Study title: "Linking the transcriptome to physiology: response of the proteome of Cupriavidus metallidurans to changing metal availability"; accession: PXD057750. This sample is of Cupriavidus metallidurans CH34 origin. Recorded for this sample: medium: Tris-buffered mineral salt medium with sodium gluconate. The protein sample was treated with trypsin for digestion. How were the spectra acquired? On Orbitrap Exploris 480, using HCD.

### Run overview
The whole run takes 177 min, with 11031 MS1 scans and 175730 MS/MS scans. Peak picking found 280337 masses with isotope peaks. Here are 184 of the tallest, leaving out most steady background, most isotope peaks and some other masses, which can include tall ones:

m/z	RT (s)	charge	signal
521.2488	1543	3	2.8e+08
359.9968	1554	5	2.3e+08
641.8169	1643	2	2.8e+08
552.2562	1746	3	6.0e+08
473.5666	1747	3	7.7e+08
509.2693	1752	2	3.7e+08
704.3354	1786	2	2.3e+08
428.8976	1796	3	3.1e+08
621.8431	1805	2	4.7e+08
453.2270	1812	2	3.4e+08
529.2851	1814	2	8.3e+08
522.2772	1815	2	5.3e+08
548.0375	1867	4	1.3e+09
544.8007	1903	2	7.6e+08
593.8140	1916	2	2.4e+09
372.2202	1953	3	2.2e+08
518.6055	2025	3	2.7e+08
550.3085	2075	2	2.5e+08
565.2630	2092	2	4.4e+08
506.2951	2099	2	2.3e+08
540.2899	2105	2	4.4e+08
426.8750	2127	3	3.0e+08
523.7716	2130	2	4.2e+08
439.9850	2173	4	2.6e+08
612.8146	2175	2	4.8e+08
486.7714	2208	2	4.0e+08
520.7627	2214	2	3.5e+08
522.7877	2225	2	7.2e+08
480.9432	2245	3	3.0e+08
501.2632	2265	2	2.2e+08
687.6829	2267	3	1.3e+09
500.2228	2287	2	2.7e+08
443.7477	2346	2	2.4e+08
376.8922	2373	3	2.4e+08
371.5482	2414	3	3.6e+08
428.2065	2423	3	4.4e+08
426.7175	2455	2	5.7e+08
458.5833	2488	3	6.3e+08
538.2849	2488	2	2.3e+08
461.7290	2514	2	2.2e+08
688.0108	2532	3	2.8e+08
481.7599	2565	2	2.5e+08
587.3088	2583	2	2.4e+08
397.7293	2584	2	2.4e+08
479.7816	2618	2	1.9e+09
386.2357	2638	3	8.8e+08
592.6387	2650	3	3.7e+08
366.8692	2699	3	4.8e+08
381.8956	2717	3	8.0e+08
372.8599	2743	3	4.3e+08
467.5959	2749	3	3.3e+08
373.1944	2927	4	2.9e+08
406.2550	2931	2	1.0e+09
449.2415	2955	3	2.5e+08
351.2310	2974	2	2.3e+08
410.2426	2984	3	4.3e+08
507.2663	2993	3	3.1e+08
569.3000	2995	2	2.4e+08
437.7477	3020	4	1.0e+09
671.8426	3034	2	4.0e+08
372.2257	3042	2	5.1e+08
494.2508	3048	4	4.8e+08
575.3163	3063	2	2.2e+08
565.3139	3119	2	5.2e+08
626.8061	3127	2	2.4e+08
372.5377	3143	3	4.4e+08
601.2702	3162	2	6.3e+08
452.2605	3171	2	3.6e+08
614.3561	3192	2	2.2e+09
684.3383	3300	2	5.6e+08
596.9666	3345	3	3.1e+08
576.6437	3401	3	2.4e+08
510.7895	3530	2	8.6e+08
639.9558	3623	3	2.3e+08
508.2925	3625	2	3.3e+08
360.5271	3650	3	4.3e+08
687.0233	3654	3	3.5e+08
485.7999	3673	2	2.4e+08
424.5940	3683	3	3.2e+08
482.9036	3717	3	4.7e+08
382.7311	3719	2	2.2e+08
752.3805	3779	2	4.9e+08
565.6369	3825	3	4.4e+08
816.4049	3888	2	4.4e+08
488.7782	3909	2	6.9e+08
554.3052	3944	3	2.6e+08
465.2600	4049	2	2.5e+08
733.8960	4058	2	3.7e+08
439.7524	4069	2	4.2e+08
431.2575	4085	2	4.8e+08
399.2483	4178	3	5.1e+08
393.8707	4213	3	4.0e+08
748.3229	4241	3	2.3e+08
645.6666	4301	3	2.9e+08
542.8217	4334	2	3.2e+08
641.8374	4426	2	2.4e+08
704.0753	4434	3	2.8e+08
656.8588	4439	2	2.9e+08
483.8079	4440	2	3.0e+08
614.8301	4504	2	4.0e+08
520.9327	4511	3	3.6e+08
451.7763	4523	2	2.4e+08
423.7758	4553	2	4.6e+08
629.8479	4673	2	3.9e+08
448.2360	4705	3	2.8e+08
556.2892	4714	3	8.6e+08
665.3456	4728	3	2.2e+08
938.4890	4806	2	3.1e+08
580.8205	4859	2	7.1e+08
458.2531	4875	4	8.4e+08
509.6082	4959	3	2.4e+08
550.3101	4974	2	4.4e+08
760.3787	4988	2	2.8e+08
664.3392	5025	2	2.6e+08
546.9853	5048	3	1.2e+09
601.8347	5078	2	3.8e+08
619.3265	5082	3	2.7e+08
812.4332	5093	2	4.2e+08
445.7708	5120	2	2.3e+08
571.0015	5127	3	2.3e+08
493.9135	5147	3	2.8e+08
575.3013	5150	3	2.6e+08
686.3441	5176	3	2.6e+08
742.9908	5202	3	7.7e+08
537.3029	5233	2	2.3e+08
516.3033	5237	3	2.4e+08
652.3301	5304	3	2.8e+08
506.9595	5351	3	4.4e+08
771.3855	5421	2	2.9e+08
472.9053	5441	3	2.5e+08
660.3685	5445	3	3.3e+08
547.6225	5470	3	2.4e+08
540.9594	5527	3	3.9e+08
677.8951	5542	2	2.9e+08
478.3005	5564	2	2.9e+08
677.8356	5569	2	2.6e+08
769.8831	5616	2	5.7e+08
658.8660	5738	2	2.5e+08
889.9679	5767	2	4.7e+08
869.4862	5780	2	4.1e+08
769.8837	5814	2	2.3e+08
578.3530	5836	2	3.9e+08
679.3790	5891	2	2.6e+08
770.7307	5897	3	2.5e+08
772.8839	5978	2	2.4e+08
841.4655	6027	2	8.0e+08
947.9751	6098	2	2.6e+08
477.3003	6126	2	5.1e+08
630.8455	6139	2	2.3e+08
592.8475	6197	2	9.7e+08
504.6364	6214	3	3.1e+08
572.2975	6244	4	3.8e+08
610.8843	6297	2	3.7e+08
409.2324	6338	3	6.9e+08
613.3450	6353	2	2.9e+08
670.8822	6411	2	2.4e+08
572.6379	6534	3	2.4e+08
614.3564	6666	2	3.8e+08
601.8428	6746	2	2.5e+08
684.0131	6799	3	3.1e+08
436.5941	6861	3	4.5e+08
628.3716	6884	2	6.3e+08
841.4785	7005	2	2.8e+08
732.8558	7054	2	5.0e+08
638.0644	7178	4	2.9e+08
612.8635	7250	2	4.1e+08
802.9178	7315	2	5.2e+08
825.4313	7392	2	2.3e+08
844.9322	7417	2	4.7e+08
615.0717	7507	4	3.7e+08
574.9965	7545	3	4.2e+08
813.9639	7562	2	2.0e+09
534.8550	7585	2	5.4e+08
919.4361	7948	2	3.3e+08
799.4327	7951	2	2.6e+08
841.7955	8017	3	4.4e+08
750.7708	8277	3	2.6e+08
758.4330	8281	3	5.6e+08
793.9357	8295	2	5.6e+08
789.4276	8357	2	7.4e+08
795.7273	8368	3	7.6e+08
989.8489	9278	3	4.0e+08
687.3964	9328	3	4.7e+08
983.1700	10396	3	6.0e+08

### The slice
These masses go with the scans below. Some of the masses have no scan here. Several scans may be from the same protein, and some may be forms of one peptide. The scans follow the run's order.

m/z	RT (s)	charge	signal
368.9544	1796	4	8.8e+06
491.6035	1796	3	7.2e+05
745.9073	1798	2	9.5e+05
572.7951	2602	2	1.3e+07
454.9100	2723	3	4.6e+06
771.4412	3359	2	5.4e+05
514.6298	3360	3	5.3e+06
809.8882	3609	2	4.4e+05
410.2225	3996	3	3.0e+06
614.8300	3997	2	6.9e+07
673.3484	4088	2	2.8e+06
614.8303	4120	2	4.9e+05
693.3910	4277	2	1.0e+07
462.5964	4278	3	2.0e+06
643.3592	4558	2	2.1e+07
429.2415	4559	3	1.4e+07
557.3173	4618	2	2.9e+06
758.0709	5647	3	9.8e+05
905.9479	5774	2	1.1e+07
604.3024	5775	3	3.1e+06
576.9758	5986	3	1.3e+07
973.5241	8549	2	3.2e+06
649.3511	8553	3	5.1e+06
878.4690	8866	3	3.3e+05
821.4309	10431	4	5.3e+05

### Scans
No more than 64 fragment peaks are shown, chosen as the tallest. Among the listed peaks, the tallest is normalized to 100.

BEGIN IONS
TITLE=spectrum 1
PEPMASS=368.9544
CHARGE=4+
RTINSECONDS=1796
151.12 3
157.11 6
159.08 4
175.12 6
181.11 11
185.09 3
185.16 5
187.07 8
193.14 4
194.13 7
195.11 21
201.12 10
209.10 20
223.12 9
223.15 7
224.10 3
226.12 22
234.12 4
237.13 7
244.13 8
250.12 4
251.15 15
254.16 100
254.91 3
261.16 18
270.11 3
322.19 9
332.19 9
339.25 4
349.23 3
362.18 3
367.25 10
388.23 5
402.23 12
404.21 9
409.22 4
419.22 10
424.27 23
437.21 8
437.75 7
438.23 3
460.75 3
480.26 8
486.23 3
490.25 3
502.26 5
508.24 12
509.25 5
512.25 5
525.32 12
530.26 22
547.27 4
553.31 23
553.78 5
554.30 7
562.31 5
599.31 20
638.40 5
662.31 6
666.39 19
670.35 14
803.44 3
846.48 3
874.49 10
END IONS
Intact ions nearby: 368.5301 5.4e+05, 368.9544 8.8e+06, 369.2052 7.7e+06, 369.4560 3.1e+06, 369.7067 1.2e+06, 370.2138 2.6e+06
Top candidate: RPLGELHAPT[-18.0106]SANK, probability 85%
Annotated peaks:
| m/z | ion |
|---|---|
| 254.16 | b2 |
| 424.27 | b4 |
| 553.31 | b5 |
| 209.10 | int(HA) |
| 599.31 | y6 |
| 666.39 | b6 |
| 261.16 | y2 |
| 251.15 | int(LH) |
| 670.35 | y7 |
| 525.32 | a5 |
| 402.23 | b7++ |
| 181.11 | int(HA-CO) |
| 367.25 | b3 |
| 419.22 | y4 |
| 874.49 | b8 |
| 322.19 | int(LHA) |
| 404.21 | y8++ |
| 332.19 | y3 |
| 244.13 | y2-NH3 |
| 187.07 | int(GE) |
| 437.21 | int(GELH) |
| 237.13 | b2-NH3 |
| 223.15 | int(LH-CO) |
| 437.75 | b8++ |
| 175.12 | b3-H2O++ |
| 502.26 | y5 |
| 562.31 | b11-H2O++ |
| 638.40 | a6 |
| 553.78 | y11++ |
| 339.25 | a3 |
| 159.08 | int(SA) |
| 460.75 | y9++ |
| 803.44 | b7 |
| 349.23 | b3-H2O |

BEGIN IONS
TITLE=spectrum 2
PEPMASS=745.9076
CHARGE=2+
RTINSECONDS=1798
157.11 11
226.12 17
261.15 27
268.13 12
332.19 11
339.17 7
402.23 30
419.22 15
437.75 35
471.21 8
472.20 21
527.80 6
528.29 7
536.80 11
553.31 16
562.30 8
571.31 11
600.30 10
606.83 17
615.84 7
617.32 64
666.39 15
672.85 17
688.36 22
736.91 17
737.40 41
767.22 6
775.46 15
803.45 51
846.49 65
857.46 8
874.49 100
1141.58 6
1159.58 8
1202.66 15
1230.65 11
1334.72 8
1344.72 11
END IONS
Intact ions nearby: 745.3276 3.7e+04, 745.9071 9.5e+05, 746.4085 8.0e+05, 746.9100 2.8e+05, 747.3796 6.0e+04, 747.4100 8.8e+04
Relative to scan 1, this peptide measures about 18.01 Da heavier. Shared peaks include scan 1's b6, b7, b7++, b8, b8++, y2, y3 and y4. Shifted by that mass: that scan's y6 to 617.32, y7 to 688.36.
Top candidate: RPLGELHAPTSANK, probability 99%
Annotated peaks:
| m/z | ion |
|---|---|
| 874.49 | b8 |
| 846.49 | a8 |
| 617.32 | y6 |
| 803.45 | b7 |
| 737.40 | p-NH3++ |
| 437.75 | b8++ |
| 402.23 | b7++ |
| 261.15 | y2 |
| 688.36 | y7 |
| 672.85 | b13++ |
| 736.91 | p-H2O++ |
| 606.83 | b12-H2O++ |
| 553.31 | b5 |
| 419.22 | y4 |
| 775.46 | a7 |
| 666.39 | b6 |
| 1202.66 | a12 |
| 536.80 | b10++ |
| 571.31 | b11-H2O++ |
| 332.19 | y3 |
| 1344.72 | b13 |
| 1230.65 | b12 |
| 600.30 | y6-NH3 |
| 857.46 | b8-NH3 |
| 1334.72 | y13 |
| 528.29 | b10-NH3++ |
| 615.84 | b12++ |
| 527.80 | b10-H2O++ |

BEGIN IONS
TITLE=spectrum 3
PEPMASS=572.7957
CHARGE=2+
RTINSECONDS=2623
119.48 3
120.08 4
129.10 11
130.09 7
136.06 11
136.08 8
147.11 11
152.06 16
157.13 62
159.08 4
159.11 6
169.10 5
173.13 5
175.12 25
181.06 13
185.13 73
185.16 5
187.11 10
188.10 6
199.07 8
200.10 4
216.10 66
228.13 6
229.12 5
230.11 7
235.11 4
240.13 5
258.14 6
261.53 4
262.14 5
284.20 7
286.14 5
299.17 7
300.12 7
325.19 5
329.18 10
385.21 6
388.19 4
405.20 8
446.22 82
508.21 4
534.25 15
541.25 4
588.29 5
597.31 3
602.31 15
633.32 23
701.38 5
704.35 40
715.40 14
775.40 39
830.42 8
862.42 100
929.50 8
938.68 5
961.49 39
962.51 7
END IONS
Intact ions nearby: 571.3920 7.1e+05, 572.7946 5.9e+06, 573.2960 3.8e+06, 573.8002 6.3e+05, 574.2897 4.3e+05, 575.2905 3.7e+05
Top candidate: SQVDIGVPSDK, probability 99%
Annotated peaks:
| m/z | ion |
|---|---|
| 446.22 | y4 |
| 216.10 | b2 |
| 602.31 | y6 |
| 715.40 | y7 |
| 129.10 | y1-H2O |
| 147.11 | y1 |
| 830.42 | y8 |
| 929.50 | y9 |
| 199.07 | b2-NH3 |
| 300.12 | int(PSD) |
| 130.09 | y1-NH3 |
| 188.10 | a2 |
| 385.21 | int(VDIG) |
| 286.14 | int(DIG) |
| 262.14 | y2 |

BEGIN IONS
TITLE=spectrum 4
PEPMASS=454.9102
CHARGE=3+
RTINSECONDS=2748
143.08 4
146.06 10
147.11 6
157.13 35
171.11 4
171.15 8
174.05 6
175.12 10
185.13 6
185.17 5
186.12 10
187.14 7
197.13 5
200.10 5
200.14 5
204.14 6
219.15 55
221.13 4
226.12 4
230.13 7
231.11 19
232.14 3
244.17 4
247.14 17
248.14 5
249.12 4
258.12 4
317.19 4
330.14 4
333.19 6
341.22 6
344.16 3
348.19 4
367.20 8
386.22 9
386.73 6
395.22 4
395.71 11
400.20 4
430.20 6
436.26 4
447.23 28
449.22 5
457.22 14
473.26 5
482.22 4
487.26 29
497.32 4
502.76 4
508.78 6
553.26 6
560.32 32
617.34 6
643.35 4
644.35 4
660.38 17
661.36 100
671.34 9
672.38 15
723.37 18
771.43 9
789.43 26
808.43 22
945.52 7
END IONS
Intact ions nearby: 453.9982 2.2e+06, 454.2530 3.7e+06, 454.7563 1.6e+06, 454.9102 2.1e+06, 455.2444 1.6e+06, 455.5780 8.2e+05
Top candidate: QFAAGVEYRPPK, probability 99%
Annotated peaks:
| m/z | ion |
|---|---|
| 789.43 | y6 |
| 660.38 | y5 |
| 457.22 | b5-H2O |
| 945.52 | y8 |
| 341.22 | y3 |
| 508.78 | y9++ |
| 147.11 | y1 |
| 248.14 | a2 |
| 473.26 | y8++ |
| 171.11 | y3++ |
| 497.32 | y4 |
| 502.76 | b9-H2O++ |
| 643.35 | y5-NH3 |
| 258.12 | b2-H2O |
| 244.17 | y2 |
| 330.14 | b3-NH3 |
| 400.20 | b4-H2O |
| 395.22 | y6++ |
Apparently also in the isolation window: VFTLNTGR [z=2] - y1 175.12, y2 232.14, b2 247.14, y3 333.19, b3 348.19, y4 447.23, y5 560.32, y6 661.36, y7 808.43

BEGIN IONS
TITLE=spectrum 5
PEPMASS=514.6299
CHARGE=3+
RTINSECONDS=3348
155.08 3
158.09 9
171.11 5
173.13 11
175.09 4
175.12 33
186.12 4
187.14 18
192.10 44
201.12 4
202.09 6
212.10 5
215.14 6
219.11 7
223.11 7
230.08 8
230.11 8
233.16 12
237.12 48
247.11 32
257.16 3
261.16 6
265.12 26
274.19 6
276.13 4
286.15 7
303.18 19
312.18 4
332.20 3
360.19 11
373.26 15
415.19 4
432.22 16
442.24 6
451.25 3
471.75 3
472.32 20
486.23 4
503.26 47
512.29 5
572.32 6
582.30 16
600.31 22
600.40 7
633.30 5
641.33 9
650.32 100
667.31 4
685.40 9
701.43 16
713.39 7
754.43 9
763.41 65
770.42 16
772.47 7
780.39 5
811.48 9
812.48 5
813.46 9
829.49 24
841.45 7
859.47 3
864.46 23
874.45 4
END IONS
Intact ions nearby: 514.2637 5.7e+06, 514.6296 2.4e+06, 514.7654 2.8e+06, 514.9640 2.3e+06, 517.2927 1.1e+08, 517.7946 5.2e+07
Top candidate: REGVASLGATQVVVR, probability 99%
Annotated peaks:
| m/z | ion |
|---|---|
| 175.12 | y1 |
| 829.49 | y8 |
| 600.31 | b6 |
| 472.32 | y4 |
| 582.30 | b6-H2O |
| 701.43 | y6 |
| 770.42 | b8 |
| 373.26 | y3 |
| 158.09 | y1-NH3 |
| 685.40 | a7 |
| 813.46 | a9 |
| 811.48 | y8-H2O |
| 230.11 | int(GAT) |
| 772.47 | y7 |
| 841.45 | b9 |
| 713.39 | b7 |
| 286.15 | b2 |
| 442.24 | b4 |
| 274.19 | y2 |
| 572.32 | a6 |
| 212.10 | int(GAT-H2O) |
| 471.75 | b10++ |
| 257.16 | y2-NH3 |
Apparently also in the isolation window: YTIFAEGAR [z=2] - b2 265.12, y3 303.18, y4 432.22, y5 503.26, y6 650.32, y7 763.41, y8 864.46

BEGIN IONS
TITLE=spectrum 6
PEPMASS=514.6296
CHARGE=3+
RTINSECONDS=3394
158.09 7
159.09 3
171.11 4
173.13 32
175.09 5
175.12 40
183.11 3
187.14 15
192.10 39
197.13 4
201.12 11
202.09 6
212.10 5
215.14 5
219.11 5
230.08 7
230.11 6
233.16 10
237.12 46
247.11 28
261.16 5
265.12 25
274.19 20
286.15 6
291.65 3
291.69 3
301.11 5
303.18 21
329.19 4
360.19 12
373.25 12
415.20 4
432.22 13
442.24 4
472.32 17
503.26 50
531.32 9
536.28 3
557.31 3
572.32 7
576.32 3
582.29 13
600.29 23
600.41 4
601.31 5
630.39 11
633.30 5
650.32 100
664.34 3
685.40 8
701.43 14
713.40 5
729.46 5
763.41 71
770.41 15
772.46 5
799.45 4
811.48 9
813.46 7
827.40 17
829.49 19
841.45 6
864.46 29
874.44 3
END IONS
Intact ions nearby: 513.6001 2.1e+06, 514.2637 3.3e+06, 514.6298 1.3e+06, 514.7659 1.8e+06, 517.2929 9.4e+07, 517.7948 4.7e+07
Same precursor as scan 5. Recurring here: scan 5's b9, y1, y2, y3, y4, y6, y7 and y8.
Top candidate: REGVASLGATQVVVR, probability 99%
Annotated peaks:
| m/z | ion |
|---|---|
| 175.12 | y1 |
| 274.19 | y2 |
| 829.49 | y8 |
| 472.32 | y4 |
| 770.41 | b8 |
| 701.43 | y6 |
| 582.29 | b6-H2O |
| 373.25 | y3 |
| 811.48 | y8-H2O |
| 685.40 | a7 |
| 158.09 | y1-NH3 |
| 813.46 | a9 |
| 230.11 | int(GAT) |
| 841.45 | b9 |
| 286.15 | b2 |
| 212.10 | int(GAT-H2O) |
| 713.40 | b7 |
| 772.46 | y7 |
| 442.24 | b4 |
| 576.32 | b12-H2O++ |
| 291.65 | b6-H2O++ |
Apparently also in the isolation window: YTIFAEGAR [z=2] - b2 265.12, y3 303.18, y4 432.22, y5 503.26, y6 650.32, y7 763.41, y8 864.46

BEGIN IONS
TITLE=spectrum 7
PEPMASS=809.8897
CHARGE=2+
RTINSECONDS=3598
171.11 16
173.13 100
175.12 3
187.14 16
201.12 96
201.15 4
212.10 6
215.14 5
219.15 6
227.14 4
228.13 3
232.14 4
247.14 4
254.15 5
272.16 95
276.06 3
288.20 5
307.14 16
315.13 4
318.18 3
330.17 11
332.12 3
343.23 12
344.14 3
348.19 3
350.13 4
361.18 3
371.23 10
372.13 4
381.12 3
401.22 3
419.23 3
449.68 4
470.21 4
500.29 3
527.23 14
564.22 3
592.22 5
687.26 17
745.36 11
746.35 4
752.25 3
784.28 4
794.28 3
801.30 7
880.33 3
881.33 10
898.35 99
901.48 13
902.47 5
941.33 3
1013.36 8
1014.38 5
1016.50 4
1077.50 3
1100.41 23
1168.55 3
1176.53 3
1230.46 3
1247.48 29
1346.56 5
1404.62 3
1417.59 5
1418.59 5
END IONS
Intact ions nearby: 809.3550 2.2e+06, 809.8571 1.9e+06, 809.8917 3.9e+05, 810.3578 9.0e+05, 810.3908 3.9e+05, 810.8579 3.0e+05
Top candidate: TIDLC[+57.0215]DPASQAAAGTK, probability 90%
Annotated peaks:
| m/z | ion |
|---|---|
| 187.14 | a2 |
| 901.48 | y10 |
| 330.17 | b3 |
| 215.14 | b2 |
| 1016.50 | y11 |
| 1404.62 | y14 |
| 1176.53 | y12 |
| 500.29 | y6-H2O |
Apparently also in the isolation window: TVAVFSDPNC[+57.0215]GYC[+57.0215]K [z=2] - b2 201.12, b3 272.16, y2 307.14, b4 371.23, y3 470.21, y4 527.23, y5 687.26, y6 801.30, y7 898.35, y9 1100.41, y10 1247.48, y11 1346.56, y12 1417.59

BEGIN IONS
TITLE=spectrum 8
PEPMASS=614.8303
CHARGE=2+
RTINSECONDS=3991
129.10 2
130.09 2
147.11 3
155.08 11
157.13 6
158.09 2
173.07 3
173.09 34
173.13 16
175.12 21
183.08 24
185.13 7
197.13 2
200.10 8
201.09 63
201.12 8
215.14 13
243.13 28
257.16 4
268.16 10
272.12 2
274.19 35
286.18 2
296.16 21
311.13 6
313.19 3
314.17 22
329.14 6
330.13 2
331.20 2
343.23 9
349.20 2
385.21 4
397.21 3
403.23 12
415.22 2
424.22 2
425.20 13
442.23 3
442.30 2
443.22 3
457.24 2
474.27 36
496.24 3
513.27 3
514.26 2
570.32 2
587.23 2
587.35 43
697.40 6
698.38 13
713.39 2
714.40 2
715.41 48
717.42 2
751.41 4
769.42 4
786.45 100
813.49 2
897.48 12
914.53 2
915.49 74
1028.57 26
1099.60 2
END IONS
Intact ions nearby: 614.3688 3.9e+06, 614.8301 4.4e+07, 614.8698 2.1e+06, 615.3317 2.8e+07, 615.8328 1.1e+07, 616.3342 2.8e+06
Top candidate: EALEAQLAEVR, probability 99%
Annotated peaks:
| m/z | ion |
|---|---|
| 786.45 | y7 |
| 915.49 | y8 |
| 201.09 | b2 |
| 715.41 | y6 |
| 587.35 | y5 |
| 474.27 | y4 |
| 274.19 | y2 |
| 173.09 | a2 |
| 243.13 | int(LE) |
| 1028.57 | y9 |
| 183.08 | b2-H2O |
| 314.17 | b3 |
| 296.16 | b3-H2O |
| 175.12 | y1 |
| 215.14 | int(LE-CO) |
| 425.20 | b4-H2O |
| 698.38 | y6-NH3 |
| 897.48 | y8-H2O |
| 403.23 | y3 |
| 200.10 | int(AQ) |
| 185.13 | int(AL) |
| 697.40 | y6-H2O |
| 311.13 | int(EAQ-H2O) |
| 329.14 | int(EAQ) |
| 157.13 | int(AL-CO) |
| 769.42 | y7-NH3 |
| 257.16 | y2-NH3 |
| 442.23 | int(LEAQ) |
| 496.24 | b5-H2O |
| 313.19 | int(AQL) |
| 443.22 | b4 |
| 349.20 | y6-H2O++ |
| 158.09 | y1-NH3 |
| 286.18 | a3 |
| 457.24 | y4-NH3 |
| 415.22 | a4 |
| 570.32 | y5-NH3 |
Apparently also in the isolation window: TVLTVNSAVPVK [z=2] - y1 147.11, b2 201.12, y3 343.23, y4 442.30, y8 813.49, y9 914.53

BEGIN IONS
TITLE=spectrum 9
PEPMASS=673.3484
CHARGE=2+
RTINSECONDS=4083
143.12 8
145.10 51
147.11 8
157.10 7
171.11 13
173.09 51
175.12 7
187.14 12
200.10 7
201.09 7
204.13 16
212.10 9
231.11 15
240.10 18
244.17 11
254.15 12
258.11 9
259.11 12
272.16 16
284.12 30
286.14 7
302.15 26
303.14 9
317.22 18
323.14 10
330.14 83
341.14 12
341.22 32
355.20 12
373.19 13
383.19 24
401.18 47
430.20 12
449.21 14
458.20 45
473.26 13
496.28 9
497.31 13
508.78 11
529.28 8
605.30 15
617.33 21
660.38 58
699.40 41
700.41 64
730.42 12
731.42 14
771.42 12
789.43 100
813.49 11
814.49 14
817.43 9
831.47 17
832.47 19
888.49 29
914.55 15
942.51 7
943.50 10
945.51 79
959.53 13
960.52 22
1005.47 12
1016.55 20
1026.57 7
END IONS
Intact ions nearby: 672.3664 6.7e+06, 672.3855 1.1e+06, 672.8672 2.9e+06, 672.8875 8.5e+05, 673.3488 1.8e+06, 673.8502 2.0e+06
Compared with scan 4, this peptide measures about 17.03 Da lighter. Recurring here: that scan's y1, y2, y3, y5, y6, y8, y8++ and y9++.
Top candidate: [-17.0265]-QFAAGVEYRPPK, probability 99%
Annotated peaks:
| m/z | ion |
|---|---|
| 789.43 | y6 |
| 330.14 | b3 |
| 945.51 | y8 |
| 660.38 | y5 |
| 401.18 | b4 |
| 458.20 | b5 |
| 341.22 | y3 |
| 888.49 | y7 |
| 302.15 | a3 |
| 1016.55 | y9 |
| 231.11 | a2 |
| 449.21 | int(EYR) |
| 473.26 | y8++ |
| 373.19 | a4 |
| 1005.47 | b9 |
| 771.42 | y6-H2O |
| 430.20 | a5 |
| 259.11 | b2 |
| 508.78 | y9++ |
| 244.17 | y2 |
| 147.11 | y1 |
| 286.14 | int(GVE) |
| 157.10 | int(GV) |
| 200.10 | int(AAG) |
Apparently also in the isolation window: VATLQTLGGSGALR [z=2] - b2 171.11, y1 175.12, b3 272.16, y7 617.33, y8 730.42, y9 831.47, y10 959.53

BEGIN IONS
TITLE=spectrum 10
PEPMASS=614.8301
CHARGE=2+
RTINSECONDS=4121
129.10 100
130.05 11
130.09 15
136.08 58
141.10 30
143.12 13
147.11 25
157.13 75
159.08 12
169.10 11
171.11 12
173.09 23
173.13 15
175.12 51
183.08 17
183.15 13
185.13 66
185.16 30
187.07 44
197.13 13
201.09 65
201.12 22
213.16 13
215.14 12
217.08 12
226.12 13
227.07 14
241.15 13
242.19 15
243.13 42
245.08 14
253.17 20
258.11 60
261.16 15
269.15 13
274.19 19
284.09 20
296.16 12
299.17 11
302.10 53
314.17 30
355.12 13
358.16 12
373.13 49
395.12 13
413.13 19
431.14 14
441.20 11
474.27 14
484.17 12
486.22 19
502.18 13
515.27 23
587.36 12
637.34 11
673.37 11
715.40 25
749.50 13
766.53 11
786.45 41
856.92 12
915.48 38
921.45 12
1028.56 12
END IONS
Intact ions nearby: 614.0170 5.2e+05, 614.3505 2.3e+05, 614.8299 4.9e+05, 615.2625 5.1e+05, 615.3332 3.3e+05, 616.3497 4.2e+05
The same precursor as scan 8, but 2 min later. Recurring here: scan 8's y1, y2, y4, y5, y6, y7, y8 and y9.
Top candidate: EALEAQLAEVR, probability 99%
Annotated peaks:
| m/z | ion |
|---|---|
| 201.09 | b2 |
| 175.12 | y1 |
| 786.45 | y7 |
| 915.48 | y8 |
| 314.17 | b3 |
| 715.40 | y6 |
| 173.09 | a2 |
| 274.19 | y2 |
| 183.08 | b2-H2O |
| 474.27 | y4 |
| 1028.56 | y9 |
| 587.36 | y5 |
| 296.16 | b3-H2O |

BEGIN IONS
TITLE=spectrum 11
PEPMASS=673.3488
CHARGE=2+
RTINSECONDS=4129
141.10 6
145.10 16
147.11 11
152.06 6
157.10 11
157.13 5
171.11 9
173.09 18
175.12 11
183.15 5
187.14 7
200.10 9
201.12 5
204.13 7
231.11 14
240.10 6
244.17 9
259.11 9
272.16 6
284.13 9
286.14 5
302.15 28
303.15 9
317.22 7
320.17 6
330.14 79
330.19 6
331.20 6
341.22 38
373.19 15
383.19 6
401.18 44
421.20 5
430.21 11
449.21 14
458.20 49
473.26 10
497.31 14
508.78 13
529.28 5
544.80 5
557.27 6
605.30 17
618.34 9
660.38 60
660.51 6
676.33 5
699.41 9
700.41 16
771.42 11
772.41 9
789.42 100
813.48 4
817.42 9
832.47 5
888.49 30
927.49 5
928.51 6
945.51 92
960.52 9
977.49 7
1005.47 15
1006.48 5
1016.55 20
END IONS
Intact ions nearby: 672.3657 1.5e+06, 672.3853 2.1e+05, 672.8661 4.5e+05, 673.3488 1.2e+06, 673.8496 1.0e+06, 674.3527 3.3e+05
The same precursor as scan 9. Recurring here: scan 9's y3, y5, y6, y7, y8, y8++, y9 and y9++.
Top candidate: [-17.0265]-QFAAGVEYRPPK, probability 99%
Annotated peaks:
| m/z | ion |
|---|---|
| 789.42 | y6 |
| 945.51 | y8 |
| 330.14 | b3 |
| 660.38 | y5 |
| 458.20 | b5 |
| 401.18 | b4 |
| 341.22 | y3 |
| 888.49 | y7 |
| 302.15 | a3 |
| 1016.55 | y9 |
| 373.19 | a4 |
| 1005.47 | b9 |
| 449.21 | int(EYR) |
| 231.11 | a2 |
| 497.31 | y4 |
| 508.78 | y9++ |
| 157.10 | int(GV) |
| 430.21 | a5 |
| 771.42 | y6-H2O |
| 147.11 | y1 |
| 473.26 | y8++ |
| 259.11 | b2 |
| 244.17 | y2 |
| 200.10 | int(AAG) |
| 772.41 | y6-NH3 |
| 977.49 | a9 |
| 320.17 | int(YR) |
| 557.27 | b6 |
| 286.14 | int(GVE) |
| 529.28 | a6 |
| 927.49 | y8-H2O |

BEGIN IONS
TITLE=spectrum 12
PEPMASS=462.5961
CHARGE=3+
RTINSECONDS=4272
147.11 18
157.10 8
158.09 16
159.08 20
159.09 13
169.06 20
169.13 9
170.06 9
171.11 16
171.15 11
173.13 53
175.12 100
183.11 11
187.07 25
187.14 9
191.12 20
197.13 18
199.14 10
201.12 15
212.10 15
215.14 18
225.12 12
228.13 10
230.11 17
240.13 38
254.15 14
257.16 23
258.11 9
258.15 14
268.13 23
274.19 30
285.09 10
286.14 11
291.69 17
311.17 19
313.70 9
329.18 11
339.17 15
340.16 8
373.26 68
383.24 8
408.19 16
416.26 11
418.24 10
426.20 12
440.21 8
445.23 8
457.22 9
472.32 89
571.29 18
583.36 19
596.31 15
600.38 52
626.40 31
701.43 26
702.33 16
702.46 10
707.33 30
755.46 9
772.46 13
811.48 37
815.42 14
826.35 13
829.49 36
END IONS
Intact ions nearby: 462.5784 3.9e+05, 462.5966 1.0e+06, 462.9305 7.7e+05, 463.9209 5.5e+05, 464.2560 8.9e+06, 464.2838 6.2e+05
Compared with scan 6, this peptide measures about 156.10 Da lighter. Shared peaks include that scan's y1, y2, y3, y4, y6, y7 and y8. Moved by the same mass: that scan's b4 to 286.14 (b3 here).
Top candidate: EGVASLGATQVVVR, probability 99%
Annotated peaks:
| m/z | ion |
|---|---|
| 175.12 | y1 |
| 472.32 | y4 |
| 373.26 | y3 |
| 173.13 | int(SL-CO) |
| 600.38 | y5 |
| 811.48 | y8-H2O |
| 829.49 | y8 |
| 274.19 | y2 |
| 701.43 | y6 |
| 187.07 | b2 |
| 257.16 | y2-NH3 |
| 268.13 | b3-H2O |
| 159.08 | a2 |
| 169.06 | b2-H2O |
| 311.17 | int(TQV-H2O) |
| 230.11 | int(TQ) |
| 158.09 | y1-NH3 |
| 171.11 | int(VA) |
| 339.17 | b4-H2O |
| 201.12 | int(SL) |
| 596.31 | b7-H2O |
| 212.10 | int(TQ-H2O) |
| 258.15 | a3 |
| 772.46 | y7 |
| 426.20 | b5-H2O |
| 329.18 | int(TQV) |
| 183.11 | int(SL-H2O) |
| 171.15 | int(VV-CO) |
| 286.14 | b3 |
| 228.13 | int(QV) |
| 199.14 | int(VV) |
| 157.10 | int(GV) |

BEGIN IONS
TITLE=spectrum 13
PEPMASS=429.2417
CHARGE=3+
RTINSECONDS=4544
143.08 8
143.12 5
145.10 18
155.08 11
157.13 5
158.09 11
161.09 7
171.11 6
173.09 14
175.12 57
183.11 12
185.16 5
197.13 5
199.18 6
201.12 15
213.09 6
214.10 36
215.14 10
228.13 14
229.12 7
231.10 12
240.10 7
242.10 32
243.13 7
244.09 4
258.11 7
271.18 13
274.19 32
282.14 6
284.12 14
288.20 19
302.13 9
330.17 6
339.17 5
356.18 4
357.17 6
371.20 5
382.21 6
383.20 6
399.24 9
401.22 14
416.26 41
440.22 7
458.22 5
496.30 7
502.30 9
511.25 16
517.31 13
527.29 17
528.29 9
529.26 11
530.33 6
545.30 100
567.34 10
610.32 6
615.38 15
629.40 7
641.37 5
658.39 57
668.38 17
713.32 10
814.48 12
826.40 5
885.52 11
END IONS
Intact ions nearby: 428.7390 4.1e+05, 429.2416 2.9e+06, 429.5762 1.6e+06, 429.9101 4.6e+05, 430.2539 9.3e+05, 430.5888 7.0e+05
Top candidate: ATEVAGVIEQIR, probability 99%
Annotated peaks:
| m/z | ion |
|---|---|
| 545.30 | y4 |
| 658.39 | y5 |
| 175.12 | y1 |
| 416.26 | y3 |
| 288.20 | y2 |
| 145.10 | a2 |
| 527.29 | y4-H2O |
| 511.25 | b6-H2O |
| 201.12 | int(EV-CO) |
| 228.13 | int(VAG) |
| 284.12 | b3-H2O |
| 173.09 | b2 |
| 271.18 | y2-NH3 |
| 814.48 | y7 |
| 231.10 | int(TE) |
| 529.26 | b6 |
| 158.09 | y1-NH3 |
| 885.52 | y8 |
| 155.08 | b2-H2O |
| 215.14 | int(IE-CO) |
| 302.13 | b3 |
| 399.24 | y3-NH3 |
| 243.13 | int(IE) |
| 240.10 | int(EQ-H2O) |
| 258.11 | int(EQ) |
| 229.12 | int(EV) |
| 330.17 | int(TEV) |
| 213.09 | int(TE-H2O) |
| 357.17 | int(EVAG) |
| 610.32 | b7-H2O |
| 171.11 | int(VA) |
| 641.37 | y5-NH3 |
| 143.12 | int(VA-CO) |

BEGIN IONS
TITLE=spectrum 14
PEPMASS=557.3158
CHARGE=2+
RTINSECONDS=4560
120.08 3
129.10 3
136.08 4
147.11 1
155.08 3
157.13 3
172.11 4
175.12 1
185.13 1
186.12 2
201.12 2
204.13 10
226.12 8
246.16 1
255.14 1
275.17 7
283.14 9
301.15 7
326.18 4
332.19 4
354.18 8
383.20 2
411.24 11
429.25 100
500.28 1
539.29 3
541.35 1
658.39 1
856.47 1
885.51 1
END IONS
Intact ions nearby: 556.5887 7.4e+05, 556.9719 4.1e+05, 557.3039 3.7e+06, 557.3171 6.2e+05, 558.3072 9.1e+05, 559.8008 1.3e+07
Against scan 13, the neutral mass is about 172.09 Da lighter. The peaks in common include scan 13's y1, y5 and y8.
Top candidate: EVAGVIEQIR, probability 60%
Annotated peaks:
| m/z | ion |
|---|---|
| 201.12 | a2 |
| 175.12 | y1 |
| 885.51 | y8 |
| 658.39 | y5 |

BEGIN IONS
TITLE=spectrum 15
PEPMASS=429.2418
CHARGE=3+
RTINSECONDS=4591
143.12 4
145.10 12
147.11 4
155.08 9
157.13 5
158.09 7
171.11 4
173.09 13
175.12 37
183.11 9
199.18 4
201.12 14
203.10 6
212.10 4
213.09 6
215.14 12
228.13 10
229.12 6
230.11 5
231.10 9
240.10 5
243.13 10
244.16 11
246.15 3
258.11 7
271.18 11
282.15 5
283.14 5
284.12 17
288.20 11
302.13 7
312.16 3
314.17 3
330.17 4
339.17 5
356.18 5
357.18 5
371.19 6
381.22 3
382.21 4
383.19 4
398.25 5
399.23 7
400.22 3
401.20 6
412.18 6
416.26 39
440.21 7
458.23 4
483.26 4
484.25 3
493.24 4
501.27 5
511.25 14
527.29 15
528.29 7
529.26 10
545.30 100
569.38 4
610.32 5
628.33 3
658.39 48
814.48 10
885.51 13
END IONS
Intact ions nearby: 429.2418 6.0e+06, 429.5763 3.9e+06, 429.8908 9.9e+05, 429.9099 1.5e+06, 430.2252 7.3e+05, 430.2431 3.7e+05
The same precursor as scan 13. The peaks in common include that scan's b6, y1, y2, y3, y4, y5, y7 and y8.
Top candidate: ATEVAGVIEQIR, probability 99%
Annotated peaks:
| m/z | ion |
|---|---|
| 545.30 | y4 |
| 658.39 | y5 |
| 416.26 | y3 |
| 175.12 | y1 |
| 284.12 | b3-H2O |
| 527.29 | y4-H2O |
| 511.25 | b6-H2O |
| 201.12 | int(EV-CO) |
| 885.51 | y8 |
| 173.09 | b2 |
| 145.10 | a2 |
| 215.14 | int(IE-CO) |
| 271.18 | y2-NH3 |
| 288.20 | y2 |
| 529.26 | b6 |
| 243.13 | int(IE) |
| 814.48 | y7 |
| 228.13 | int(VAG) |
| 231.10 | int(TE) |
| 155.08 | b2-H2O |
| 158.09 | y1-NH3 |
| 399.23 | y3-NH3 |
| 302.13 | b3 |
| 258.11 | int(EQ) |
| 213.09 | int(TE-H2O) |
| 401.20 | b4 |
| 371.19 | int(IEQ) |
| 203.10 | int(TE-CO) |
| 229.12 | int(EV) |
| 240.10 | int(EQ-H2O) |
| 501.27 | a6 |
| 610.32 | b7-H2O |
| 357.18 | int(EVAG) |
| 398.25 | y3-H2O |
| 230.11 | int(EQ-CO) |
| 383.19 | b4-H2O |
| 330.17 | int(TEV) |
| 143.12 | int(VA-CO) |
| 171.11 | int(VA) |
| 312.16 | int(TEV-H2O) |
| 628.33 | b7 |

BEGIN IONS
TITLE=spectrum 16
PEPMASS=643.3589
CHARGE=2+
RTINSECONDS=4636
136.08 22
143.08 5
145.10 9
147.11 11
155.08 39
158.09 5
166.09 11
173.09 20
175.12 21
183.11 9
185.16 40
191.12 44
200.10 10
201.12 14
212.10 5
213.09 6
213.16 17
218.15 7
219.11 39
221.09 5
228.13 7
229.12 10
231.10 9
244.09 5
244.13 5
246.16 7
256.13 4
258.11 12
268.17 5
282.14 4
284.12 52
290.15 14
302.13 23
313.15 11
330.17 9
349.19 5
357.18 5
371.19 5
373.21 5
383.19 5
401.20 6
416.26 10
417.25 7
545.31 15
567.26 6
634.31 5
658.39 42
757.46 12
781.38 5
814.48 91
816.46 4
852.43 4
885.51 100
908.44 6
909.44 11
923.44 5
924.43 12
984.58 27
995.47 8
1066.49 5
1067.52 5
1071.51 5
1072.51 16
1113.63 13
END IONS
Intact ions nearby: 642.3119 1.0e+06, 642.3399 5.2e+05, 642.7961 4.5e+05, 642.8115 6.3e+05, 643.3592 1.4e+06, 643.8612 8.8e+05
The same neutral mass as scan 13, in a different charge state, but 2 min later. The peaks in common include that scan's b2, b3, y1, y3, y4, y5, y7 and y8.
Top candidate: ATEVAGVIEQIR, probability 99%
Annotated peaks:
| m/z | ion |
|---|---|
| 885.51 | y8 |
| 814.48 | y7 |
| 284.12 | b3-H2O |
| 658.39 | y5 |
| 185.16 | int(VI-CO) |
| 155.08 | b2-H2O |
| 984.58 | y9 |
| 302.13 | b3 |
| 175.12 | y1 |
| 173.09 | b2 |
| 213.16 | int(VI) |
| 545.31 | y4 |
| 201.12 | int(EV-CO) |
| 1113.63 | y10 |
| 757.46 | y6 |
| 258.11 | int(EQ) |
| 229.12 | int(EV) |
| 416.26 | y3 |
| 145.10 | a2 |
| 231.10 | int(TE) |
| 330.17 | int(TEV) |
| 228.13 | int(VAG) |
| 213.09 | int(TE-H2O) |
| 401.20 | b4 |
| 158.09 | y1-NH3 |
| 357.18 | int(EVAG) |
| 383.19 | b4-H2O |
| 371.19 | int(IEQ) |
Apparently also in the isolation window: AFAAGADISMMAK [z=2] - y1 147.11, y2 218.15, b2 219.11, b3 290.15, y3 349.19, y5 567.26, y9 923.44

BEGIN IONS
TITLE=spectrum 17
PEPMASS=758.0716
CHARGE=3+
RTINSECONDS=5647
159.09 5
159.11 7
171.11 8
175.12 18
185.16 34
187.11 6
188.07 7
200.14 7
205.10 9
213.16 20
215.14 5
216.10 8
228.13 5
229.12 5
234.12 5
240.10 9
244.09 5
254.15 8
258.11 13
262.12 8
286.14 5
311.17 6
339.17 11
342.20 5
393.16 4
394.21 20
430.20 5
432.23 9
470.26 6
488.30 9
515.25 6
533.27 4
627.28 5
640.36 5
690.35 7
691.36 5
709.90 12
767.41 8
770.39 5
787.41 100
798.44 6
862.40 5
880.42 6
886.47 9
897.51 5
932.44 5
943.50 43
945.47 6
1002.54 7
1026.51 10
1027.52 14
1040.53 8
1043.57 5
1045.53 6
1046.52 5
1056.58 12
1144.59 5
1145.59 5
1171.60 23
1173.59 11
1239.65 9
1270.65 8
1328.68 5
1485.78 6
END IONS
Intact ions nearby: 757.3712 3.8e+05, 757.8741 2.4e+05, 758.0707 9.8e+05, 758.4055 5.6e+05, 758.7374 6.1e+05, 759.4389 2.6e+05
Top candidate: VLEQVAFSQVDIGVPSDK[+57.0215]QR, probability 75%
Annotated peaks:
| m/z | ion |
|---|---|
| 787.41 | y6 |
| 943.50 | y8 |
| 185.16 | a2 |
| 1171.60 | y10 |
| 394.21 | y6++ |
| 213.16 | b2 |
| 175.12 | y1 |
| 258.11 | int(EQ) |
| 1056.58 | y9 |
| 488.30 | y3 |
| 886.47 | y7 |
| 240.10 | int(EQ-H2O) |
| 1040.53 | b19-H2O++ |
| 216.10 | int(SQ) |
| 171.11 | int(VA) |
| 1270.65 | y11 |
| 254.15 | int(GVP) |
| 690.35 | y5 |
| 1002.54 | b9 |
| 200.14 | int(QV-CO) |
| 470.26 | b4 |
| 1485.78 | b14 |
| 228.13 | int(QV) |
| 229.12 | int(DI) |
| 342.20 | b3 |
| 770.39 | y6-NH3 |
| 640.36 | b6 |
| 691.36 | y12-NH3++ |
| 286.14 | int(DIG) |

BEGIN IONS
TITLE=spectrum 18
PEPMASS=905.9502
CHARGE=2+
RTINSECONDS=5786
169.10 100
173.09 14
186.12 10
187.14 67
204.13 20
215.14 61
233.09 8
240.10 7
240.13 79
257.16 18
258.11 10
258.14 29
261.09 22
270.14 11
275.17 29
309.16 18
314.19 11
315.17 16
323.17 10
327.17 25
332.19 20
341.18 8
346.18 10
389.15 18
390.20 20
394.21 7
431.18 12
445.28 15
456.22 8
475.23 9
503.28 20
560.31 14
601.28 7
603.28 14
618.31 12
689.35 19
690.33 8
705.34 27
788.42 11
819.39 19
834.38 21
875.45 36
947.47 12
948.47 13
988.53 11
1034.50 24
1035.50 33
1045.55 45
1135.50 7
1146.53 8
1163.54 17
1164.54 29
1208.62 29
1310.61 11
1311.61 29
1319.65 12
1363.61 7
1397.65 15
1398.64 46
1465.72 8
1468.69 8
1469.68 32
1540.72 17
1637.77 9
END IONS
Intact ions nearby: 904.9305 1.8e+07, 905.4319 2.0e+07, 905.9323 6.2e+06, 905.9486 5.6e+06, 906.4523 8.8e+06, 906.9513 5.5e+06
Top candidate: TLMEQYGLSVEDIQGK, probability 99%
Annotated peaks:
| m/z | ion |
|---|---|
| 240.13 | int(GLS-H2O) |
| 187.14 | a2 |
| 215.14 | b2 |
| 1045.55 | y10 |
| 875.45 | y8 |
| 1208.62 | y11 |
| 258.14 | int(GLS) |
| 332.19 | y3 |
| 204.13 | y2 |
| 689.35 | y6 |
| 389.15 | int(MEQ) |
| 315.17 | y3-NH3 |
| 445.28 | y4 |
| 560.31 | y5 |
| 603.28 | b5 |
| 1319.65 | y12-NH3 |
| 431.18 | int(SVED) |
| 988.53 | y9 |
| 788.42 | y7 |
| 186.12 | y2-H2O |
| 346.18 | b3 |
| 475.23 | b4 |
| 1465.72 | y13 |

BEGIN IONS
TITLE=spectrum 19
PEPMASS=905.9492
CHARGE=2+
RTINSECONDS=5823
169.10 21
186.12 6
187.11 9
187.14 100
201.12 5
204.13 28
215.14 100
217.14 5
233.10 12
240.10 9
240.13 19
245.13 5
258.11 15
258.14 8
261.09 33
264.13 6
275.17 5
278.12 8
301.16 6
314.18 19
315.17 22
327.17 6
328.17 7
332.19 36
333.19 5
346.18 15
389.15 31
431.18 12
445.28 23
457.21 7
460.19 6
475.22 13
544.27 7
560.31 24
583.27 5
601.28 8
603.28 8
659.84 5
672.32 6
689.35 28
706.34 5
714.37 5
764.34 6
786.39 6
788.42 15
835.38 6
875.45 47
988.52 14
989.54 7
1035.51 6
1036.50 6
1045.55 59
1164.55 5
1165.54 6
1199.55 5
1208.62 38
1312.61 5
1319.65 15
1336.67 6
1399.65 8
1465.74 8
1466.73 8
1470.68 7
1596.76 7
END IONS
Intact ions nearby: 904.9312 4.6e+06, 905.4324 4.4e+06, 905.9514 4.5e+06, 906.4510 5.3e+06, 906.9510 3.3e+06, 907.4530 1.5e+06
Same precursor as scan 18. The peaks in common include scan 18's y4, y5, y6, y7, y8, y9, y10 and y11.
Top candidate: TLMEQYGLSVEDIQGK, probability 99%
Annotated peaks:
| m/z | ion |
|---|---|
| 187.14 | a2 |
| 215.14 | b2 |
| 1045.55 | y10 |
| 875.45 | y8 |
| 1208.62 | y11 |
| 332.19 | y3 |
| 261.09 | int(ME) |
| 389.15 | int(MEQ) |
| 204.13 | y2 |
| 689.35 | y6 |
| 560.31 | y5 |
| 445.28 | y4 |
| 315.17 | y3-NH3 |
| 240.13 | int(GLS-H2O) |
| 314.18 | y3-H2O |
| 788.42 | y7 |
| 1319.65 | y12-NH3 |
| 346.18 | b3 |
| 258.11 | int(EQ) |
| 988.52 | y9 |
| 475.22 | b4 |
| 431.18 | int(SVED) |
| 233.10 | int(ME-CO) |
| 187.11 | y2-NH3 |
| 240.10 | int(EQ-H2O) |
| 258.14 | int(GLS) |
| 603.28 | b5 |
| 457.21 | b4-H2O |
| 1596.76 | y14 |
| 328.17 | b3-H2O |
| 186.12 | y2-H2O |
| 1336.67 | y12 |
| 672.32 | y6-NH3 |
| 217.14 | int(LM-CO) |
| 201.12 | int(LS) |
| 659.84 | y12-H2O++ |
| 245.13 | int(LM) |

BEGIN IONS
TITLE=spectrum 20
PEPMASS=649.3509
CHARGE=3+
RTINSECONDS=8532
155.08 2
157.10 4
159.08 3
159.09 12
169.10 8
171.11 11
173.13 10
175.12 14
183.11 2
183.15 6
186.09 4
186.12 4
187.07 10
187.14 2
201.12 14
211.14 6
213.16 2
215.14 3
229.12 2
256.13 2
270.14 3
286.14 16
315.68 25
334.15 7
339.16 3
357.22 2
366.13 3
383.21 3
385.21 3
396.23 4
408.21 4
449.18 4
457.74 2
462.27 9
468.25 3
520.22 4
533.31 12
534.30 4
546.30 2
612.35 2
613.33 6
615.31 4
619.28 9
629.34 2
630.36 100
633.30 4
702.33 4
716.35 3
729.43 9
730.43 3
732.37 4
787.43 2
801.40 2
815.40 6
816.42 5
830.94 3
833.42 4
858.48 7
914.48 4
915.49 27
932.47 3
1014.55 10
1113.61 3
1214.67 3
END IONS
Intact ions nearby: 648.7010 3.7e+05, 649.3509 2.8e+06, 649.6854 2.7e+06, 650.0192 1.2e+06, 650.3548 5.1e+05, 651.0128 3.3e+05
Top candidate: VADFWITVVGEVPASTVR, probability 99%
Annotated peaks:
| m/z | ion |
|---|---|
| 630.36 | y6 |
| 915.49 | y9 |
| 315.68 | y6++ |
| 286.14 | b3 |
| 201.12 | int(TV) |
| 175.12 | y1 |
| 533.31 | y5 |
| 159.09 | imm. W |
| 171.11 | b2 |
| 1014.55 | y10 |
| 187.07 | int(AD) |
| 173.13 | int(TV-CO) |
| 619.28 | b5 |
| 729.43 | y7 |
| 462.27 | y4 |
| 169.10 | int(PA) |
| 334.15 | int(FW) |
| 858.48 | y8 |
| 815.40 | b7-H2O |
| 613.33 | y6-NH3 |
| 157.10 | int(VG) |
| 833.42 | b7 |
| 732.37 | b6 |
| 449.18 | int(DFW) |
| 914.48 | b8-H2O |
| 520.22 | int(ADFW) |
| 932.47 | b8 |
| 1113.61 | y11 |
| 215.14 | int(IT) |
| 1214.67 | y12 |
| 385.21 | int(VVGE) |
| 830.94 | y15++ |
| 159.08 | int(AS) |
| 256.13 | int(PAS) |
| 183.11 | int(TV-H2O) |
| 187.14 | int(IT-CO) |
| 612.35 | y6-H2O |
| 357.22 | y3-H2O |
| 229.12 | int(EV) |

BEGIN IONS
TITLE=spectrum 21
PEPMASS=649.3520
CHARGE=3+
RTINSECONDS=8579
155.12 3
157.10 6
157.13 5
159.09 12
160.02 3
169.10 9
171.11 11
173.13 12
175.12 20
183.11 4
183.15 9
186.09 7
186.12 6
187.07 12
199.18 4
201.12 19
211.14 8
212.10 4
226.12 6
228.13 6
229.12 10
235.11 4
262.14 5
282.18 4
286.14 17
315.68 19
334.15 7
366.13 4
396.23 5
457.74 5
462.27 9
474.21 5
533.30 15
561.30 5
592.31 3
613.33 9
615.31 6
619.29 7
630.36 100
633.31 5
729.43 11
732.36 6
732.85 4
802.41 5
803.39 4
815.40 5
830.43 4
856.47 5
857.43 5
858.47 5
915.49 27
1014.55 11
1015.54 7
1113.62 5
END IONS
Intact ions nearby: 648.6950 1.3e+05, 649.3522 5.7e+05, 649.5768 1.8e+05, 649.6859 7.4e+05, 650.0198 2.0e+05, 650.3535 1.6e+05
Same precursor as scan 20. Shared peaks include that scan's y5, y6, y6++, y7, y8, y9, y10 and y11.
Top candidate: VADFWITVVGEVPASTVR, probability 99%
Annotated peaks:
| m/z | ion |
|---|---|
| 630.36 | y6 |
| 915.49 | y9 |
| 175.12 | y1 |
| 315.68 | y6++ |
| 201.12 | int(TV) |
| 286.14 | b3 |
| 533.30 | y5 |
| 173.13 | int(TV-CO) |
| 159.09 | imm. W |
| 187.07 | int(AD) |
| 1014.55 | y10 |
| 729.43 | y7 |
| 171.11 | b2 |
| 229.12 | int(EV) |
| 169.10 | int(PA) |
| 462.27 | y4 |
| 613.33 | y6-NH3 |
| 619.29 | b5 |
| 157.10 | int(VG) |
| 732.36 | b6 |
| 1113.62 | y11 |
| 858.47 | y8 |
| 815.40 | b7-H2O |
| 183.11 | int(TV-H2O) |

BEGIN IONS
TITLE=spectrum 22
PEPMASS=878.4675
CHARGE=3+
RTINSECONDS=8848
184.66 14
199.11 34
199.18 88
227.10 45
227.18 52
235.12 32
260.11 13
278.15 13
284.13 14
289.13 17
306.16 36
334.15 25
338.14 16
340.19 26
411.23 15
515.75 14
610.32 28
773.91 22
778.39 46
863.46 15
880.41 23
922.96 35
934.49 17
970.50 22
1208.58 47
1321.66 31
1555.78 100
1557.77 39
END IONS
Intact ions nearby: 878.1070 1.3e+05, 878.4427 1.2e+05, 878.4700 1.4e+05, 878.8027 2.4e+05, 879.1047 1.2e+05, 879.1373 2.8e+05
Top candidate: LLEPELAAGAIPHLTEDDFLALER, probability 90%
Annotated peaks:
| m/z | ion |
|---|---|
| 1555.78 | y13 |
| 199.18 | a2 |
| 227.18 | b2 |
| 1208.58 | y10 |
| 778.39 | y13++ |
| 227.10 | int(EP) |
| 199.11 | int(EP-CO) |
| 235.12 | int(PH) |
| 1321.66 | y11 |
| 340.19 | int(LEP) |
| 934.49 | y17++ |
| 863.46 | y7 |

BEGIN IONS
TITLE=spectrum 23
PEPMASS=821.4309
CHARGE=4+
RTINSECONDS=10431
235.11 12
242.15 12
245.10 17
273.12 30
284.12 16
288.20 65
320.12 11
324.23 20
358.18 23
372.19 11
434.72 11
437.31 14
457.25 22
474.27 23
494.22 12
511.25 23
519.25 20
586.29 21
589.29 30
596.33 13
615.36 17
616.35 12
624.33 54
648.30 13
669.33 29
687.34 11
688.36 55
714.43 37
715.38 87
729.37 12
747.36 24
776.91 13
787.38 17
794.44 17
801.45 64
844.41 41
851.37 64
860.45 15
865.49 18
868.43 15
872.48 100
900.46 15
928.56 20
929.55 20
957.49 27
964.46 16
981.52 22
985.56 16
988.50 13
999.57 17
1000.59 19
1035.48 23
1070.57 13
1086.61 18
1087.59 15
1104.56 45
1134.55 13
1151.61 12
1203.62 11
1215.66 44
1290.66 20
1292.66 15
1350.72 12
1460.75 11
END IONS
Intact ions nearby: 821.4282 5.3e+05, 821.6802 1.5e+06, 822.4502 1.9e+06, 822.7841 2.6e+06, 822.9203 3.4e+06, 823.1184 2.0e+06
Top candidate: SGQVFEVLQVVYSDGLTGLSVFIEPVSEQR, probability 99%
Annotated peaks:
| m/z | ion |
|---|---|
| 715.38 | y6 |
| 1104.56 | y9 |
| 844.41 | y7 |
| 273.12 | b3 |
| 957.49 | y8 |
| 747.36 | b7 |
| 519.25 | b5 |
| 1290.66 | y11 |
| 860.45 | b8 |
| 1087.59 | b10 |
| 988.50 | b9 |
| 648.30 | b6 |
| 1460.75 | y13 |
| 372.19 | b4 |
| 1203.62 | y10 |

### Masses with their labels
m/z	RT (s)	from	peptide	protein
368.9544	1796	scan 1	RPLGELHAPT[-18.0106]SANK	rseB
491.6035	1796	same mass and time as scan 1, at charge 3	RPLGELHAPT[-18.0106]SANK	rseB
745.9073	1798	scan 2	RPLGELHAPTSANK	rseB
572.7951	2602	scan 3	SQVDIGVPSDK	rseB
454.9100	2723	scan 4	QFAAGVEYRPPK	rseB
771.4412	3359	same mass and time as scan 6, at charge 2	REGVASLGATQVVVR	rseB
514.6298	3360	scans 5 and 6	REGVASLGATQVVVR	rseB
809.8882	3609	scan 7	TIDLC[+57.0215]DPASQAAAGTK	Transcriptional regulator, GntR family (Q1LEG1)
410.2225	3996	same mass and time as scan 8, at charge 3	EALEAQLAEVR	Histone-like nucleoid-structuring protein H-NS (Q1LBQ5)
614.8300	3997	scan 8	EALEAQLAEVR	Histone-like nucleoid-structuring protein H-NS (Q1LBQ5)
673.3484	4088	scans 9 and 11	[-17.0265]-QFAAGVEYRPPK	rseB
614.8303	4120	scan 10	EALEAQLAEVR	Histone-like nucleoid-structuring protein H-NS (Q1LBQ5)
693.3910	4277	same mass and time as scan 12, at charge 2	EGVASLGATQVVVR	rseB
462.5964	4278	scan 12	EGVASLGATQVVVR	rseB
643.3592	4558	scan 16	ATEVAGVIEQIR	Histone-like nucleoid-structuring protein H-NS (Q1LBQ5)
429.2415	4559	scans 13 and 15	ATEVAGVIEQIR	Histone-like nucleoid-structuring protein H-NS (Q1LBQ5)
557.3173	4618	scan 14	EVAGVIEQIR (uncertain)	Histone-like nucleoid-structuring protein H-NS (Q1LBQ5), if the peptide is right
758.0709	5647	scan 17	VLEQVAFSQVDIGVPSDK[+57.0215]QR (uncertain)	rseB, if the peptide is right
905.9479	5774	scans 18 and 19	TLMEQYGLSVEDIQGK	Histone-like nucleoid-structuring protein H-NS (Q1LBQ5)
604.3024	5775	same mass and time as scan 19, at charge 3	TLMEQYGLSVEDIQGK	Histone-like nucleoid-structuring protein H-NS (Q1LBQ5)
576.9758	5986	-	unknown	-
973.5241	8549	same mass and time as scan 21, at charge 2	VADFWITVVGEVPASTVR	rseB
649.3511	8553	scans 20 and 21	VADFWITVVGEVPASTVR	rseB
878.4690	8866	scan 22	LLEPELAAGAIPHLTEDDFLALER	Transcriptional regulator, GntR family (Q1LEG1)
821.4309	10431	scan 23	SGQVFEVLQVVYSDGLTGLSVFIEPVSEQR	rseB

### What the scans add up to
- Scans 1, 2, 3, 4, 5, 6, 9, 11, 12, 20, 21 and 23: 7 peptides of Anti-sigma factor, negative regulator of sigma24 activity (rseB, Q1LKM6). These scans cover residues 208-218, 265-308, 311-325 and 327-356 of its 359 residues. Scan 17 may belong here too.
- Scans 7 and 22: 2 peptides of Transcriptional regulator, GntR family (Rmet_4603, Q1LEG1). These scans cover residues 116-155 of its 278 residues.
- Scans 8, 10, 13, 15, 16, 18 and 19: 3 peptides of Histone-like nucleoid-structuring protein H-NS (Rmet_5562, Q1LBQ5). These scans cover residues 12-50 of its 104 residues. Scan 14 may belong here too.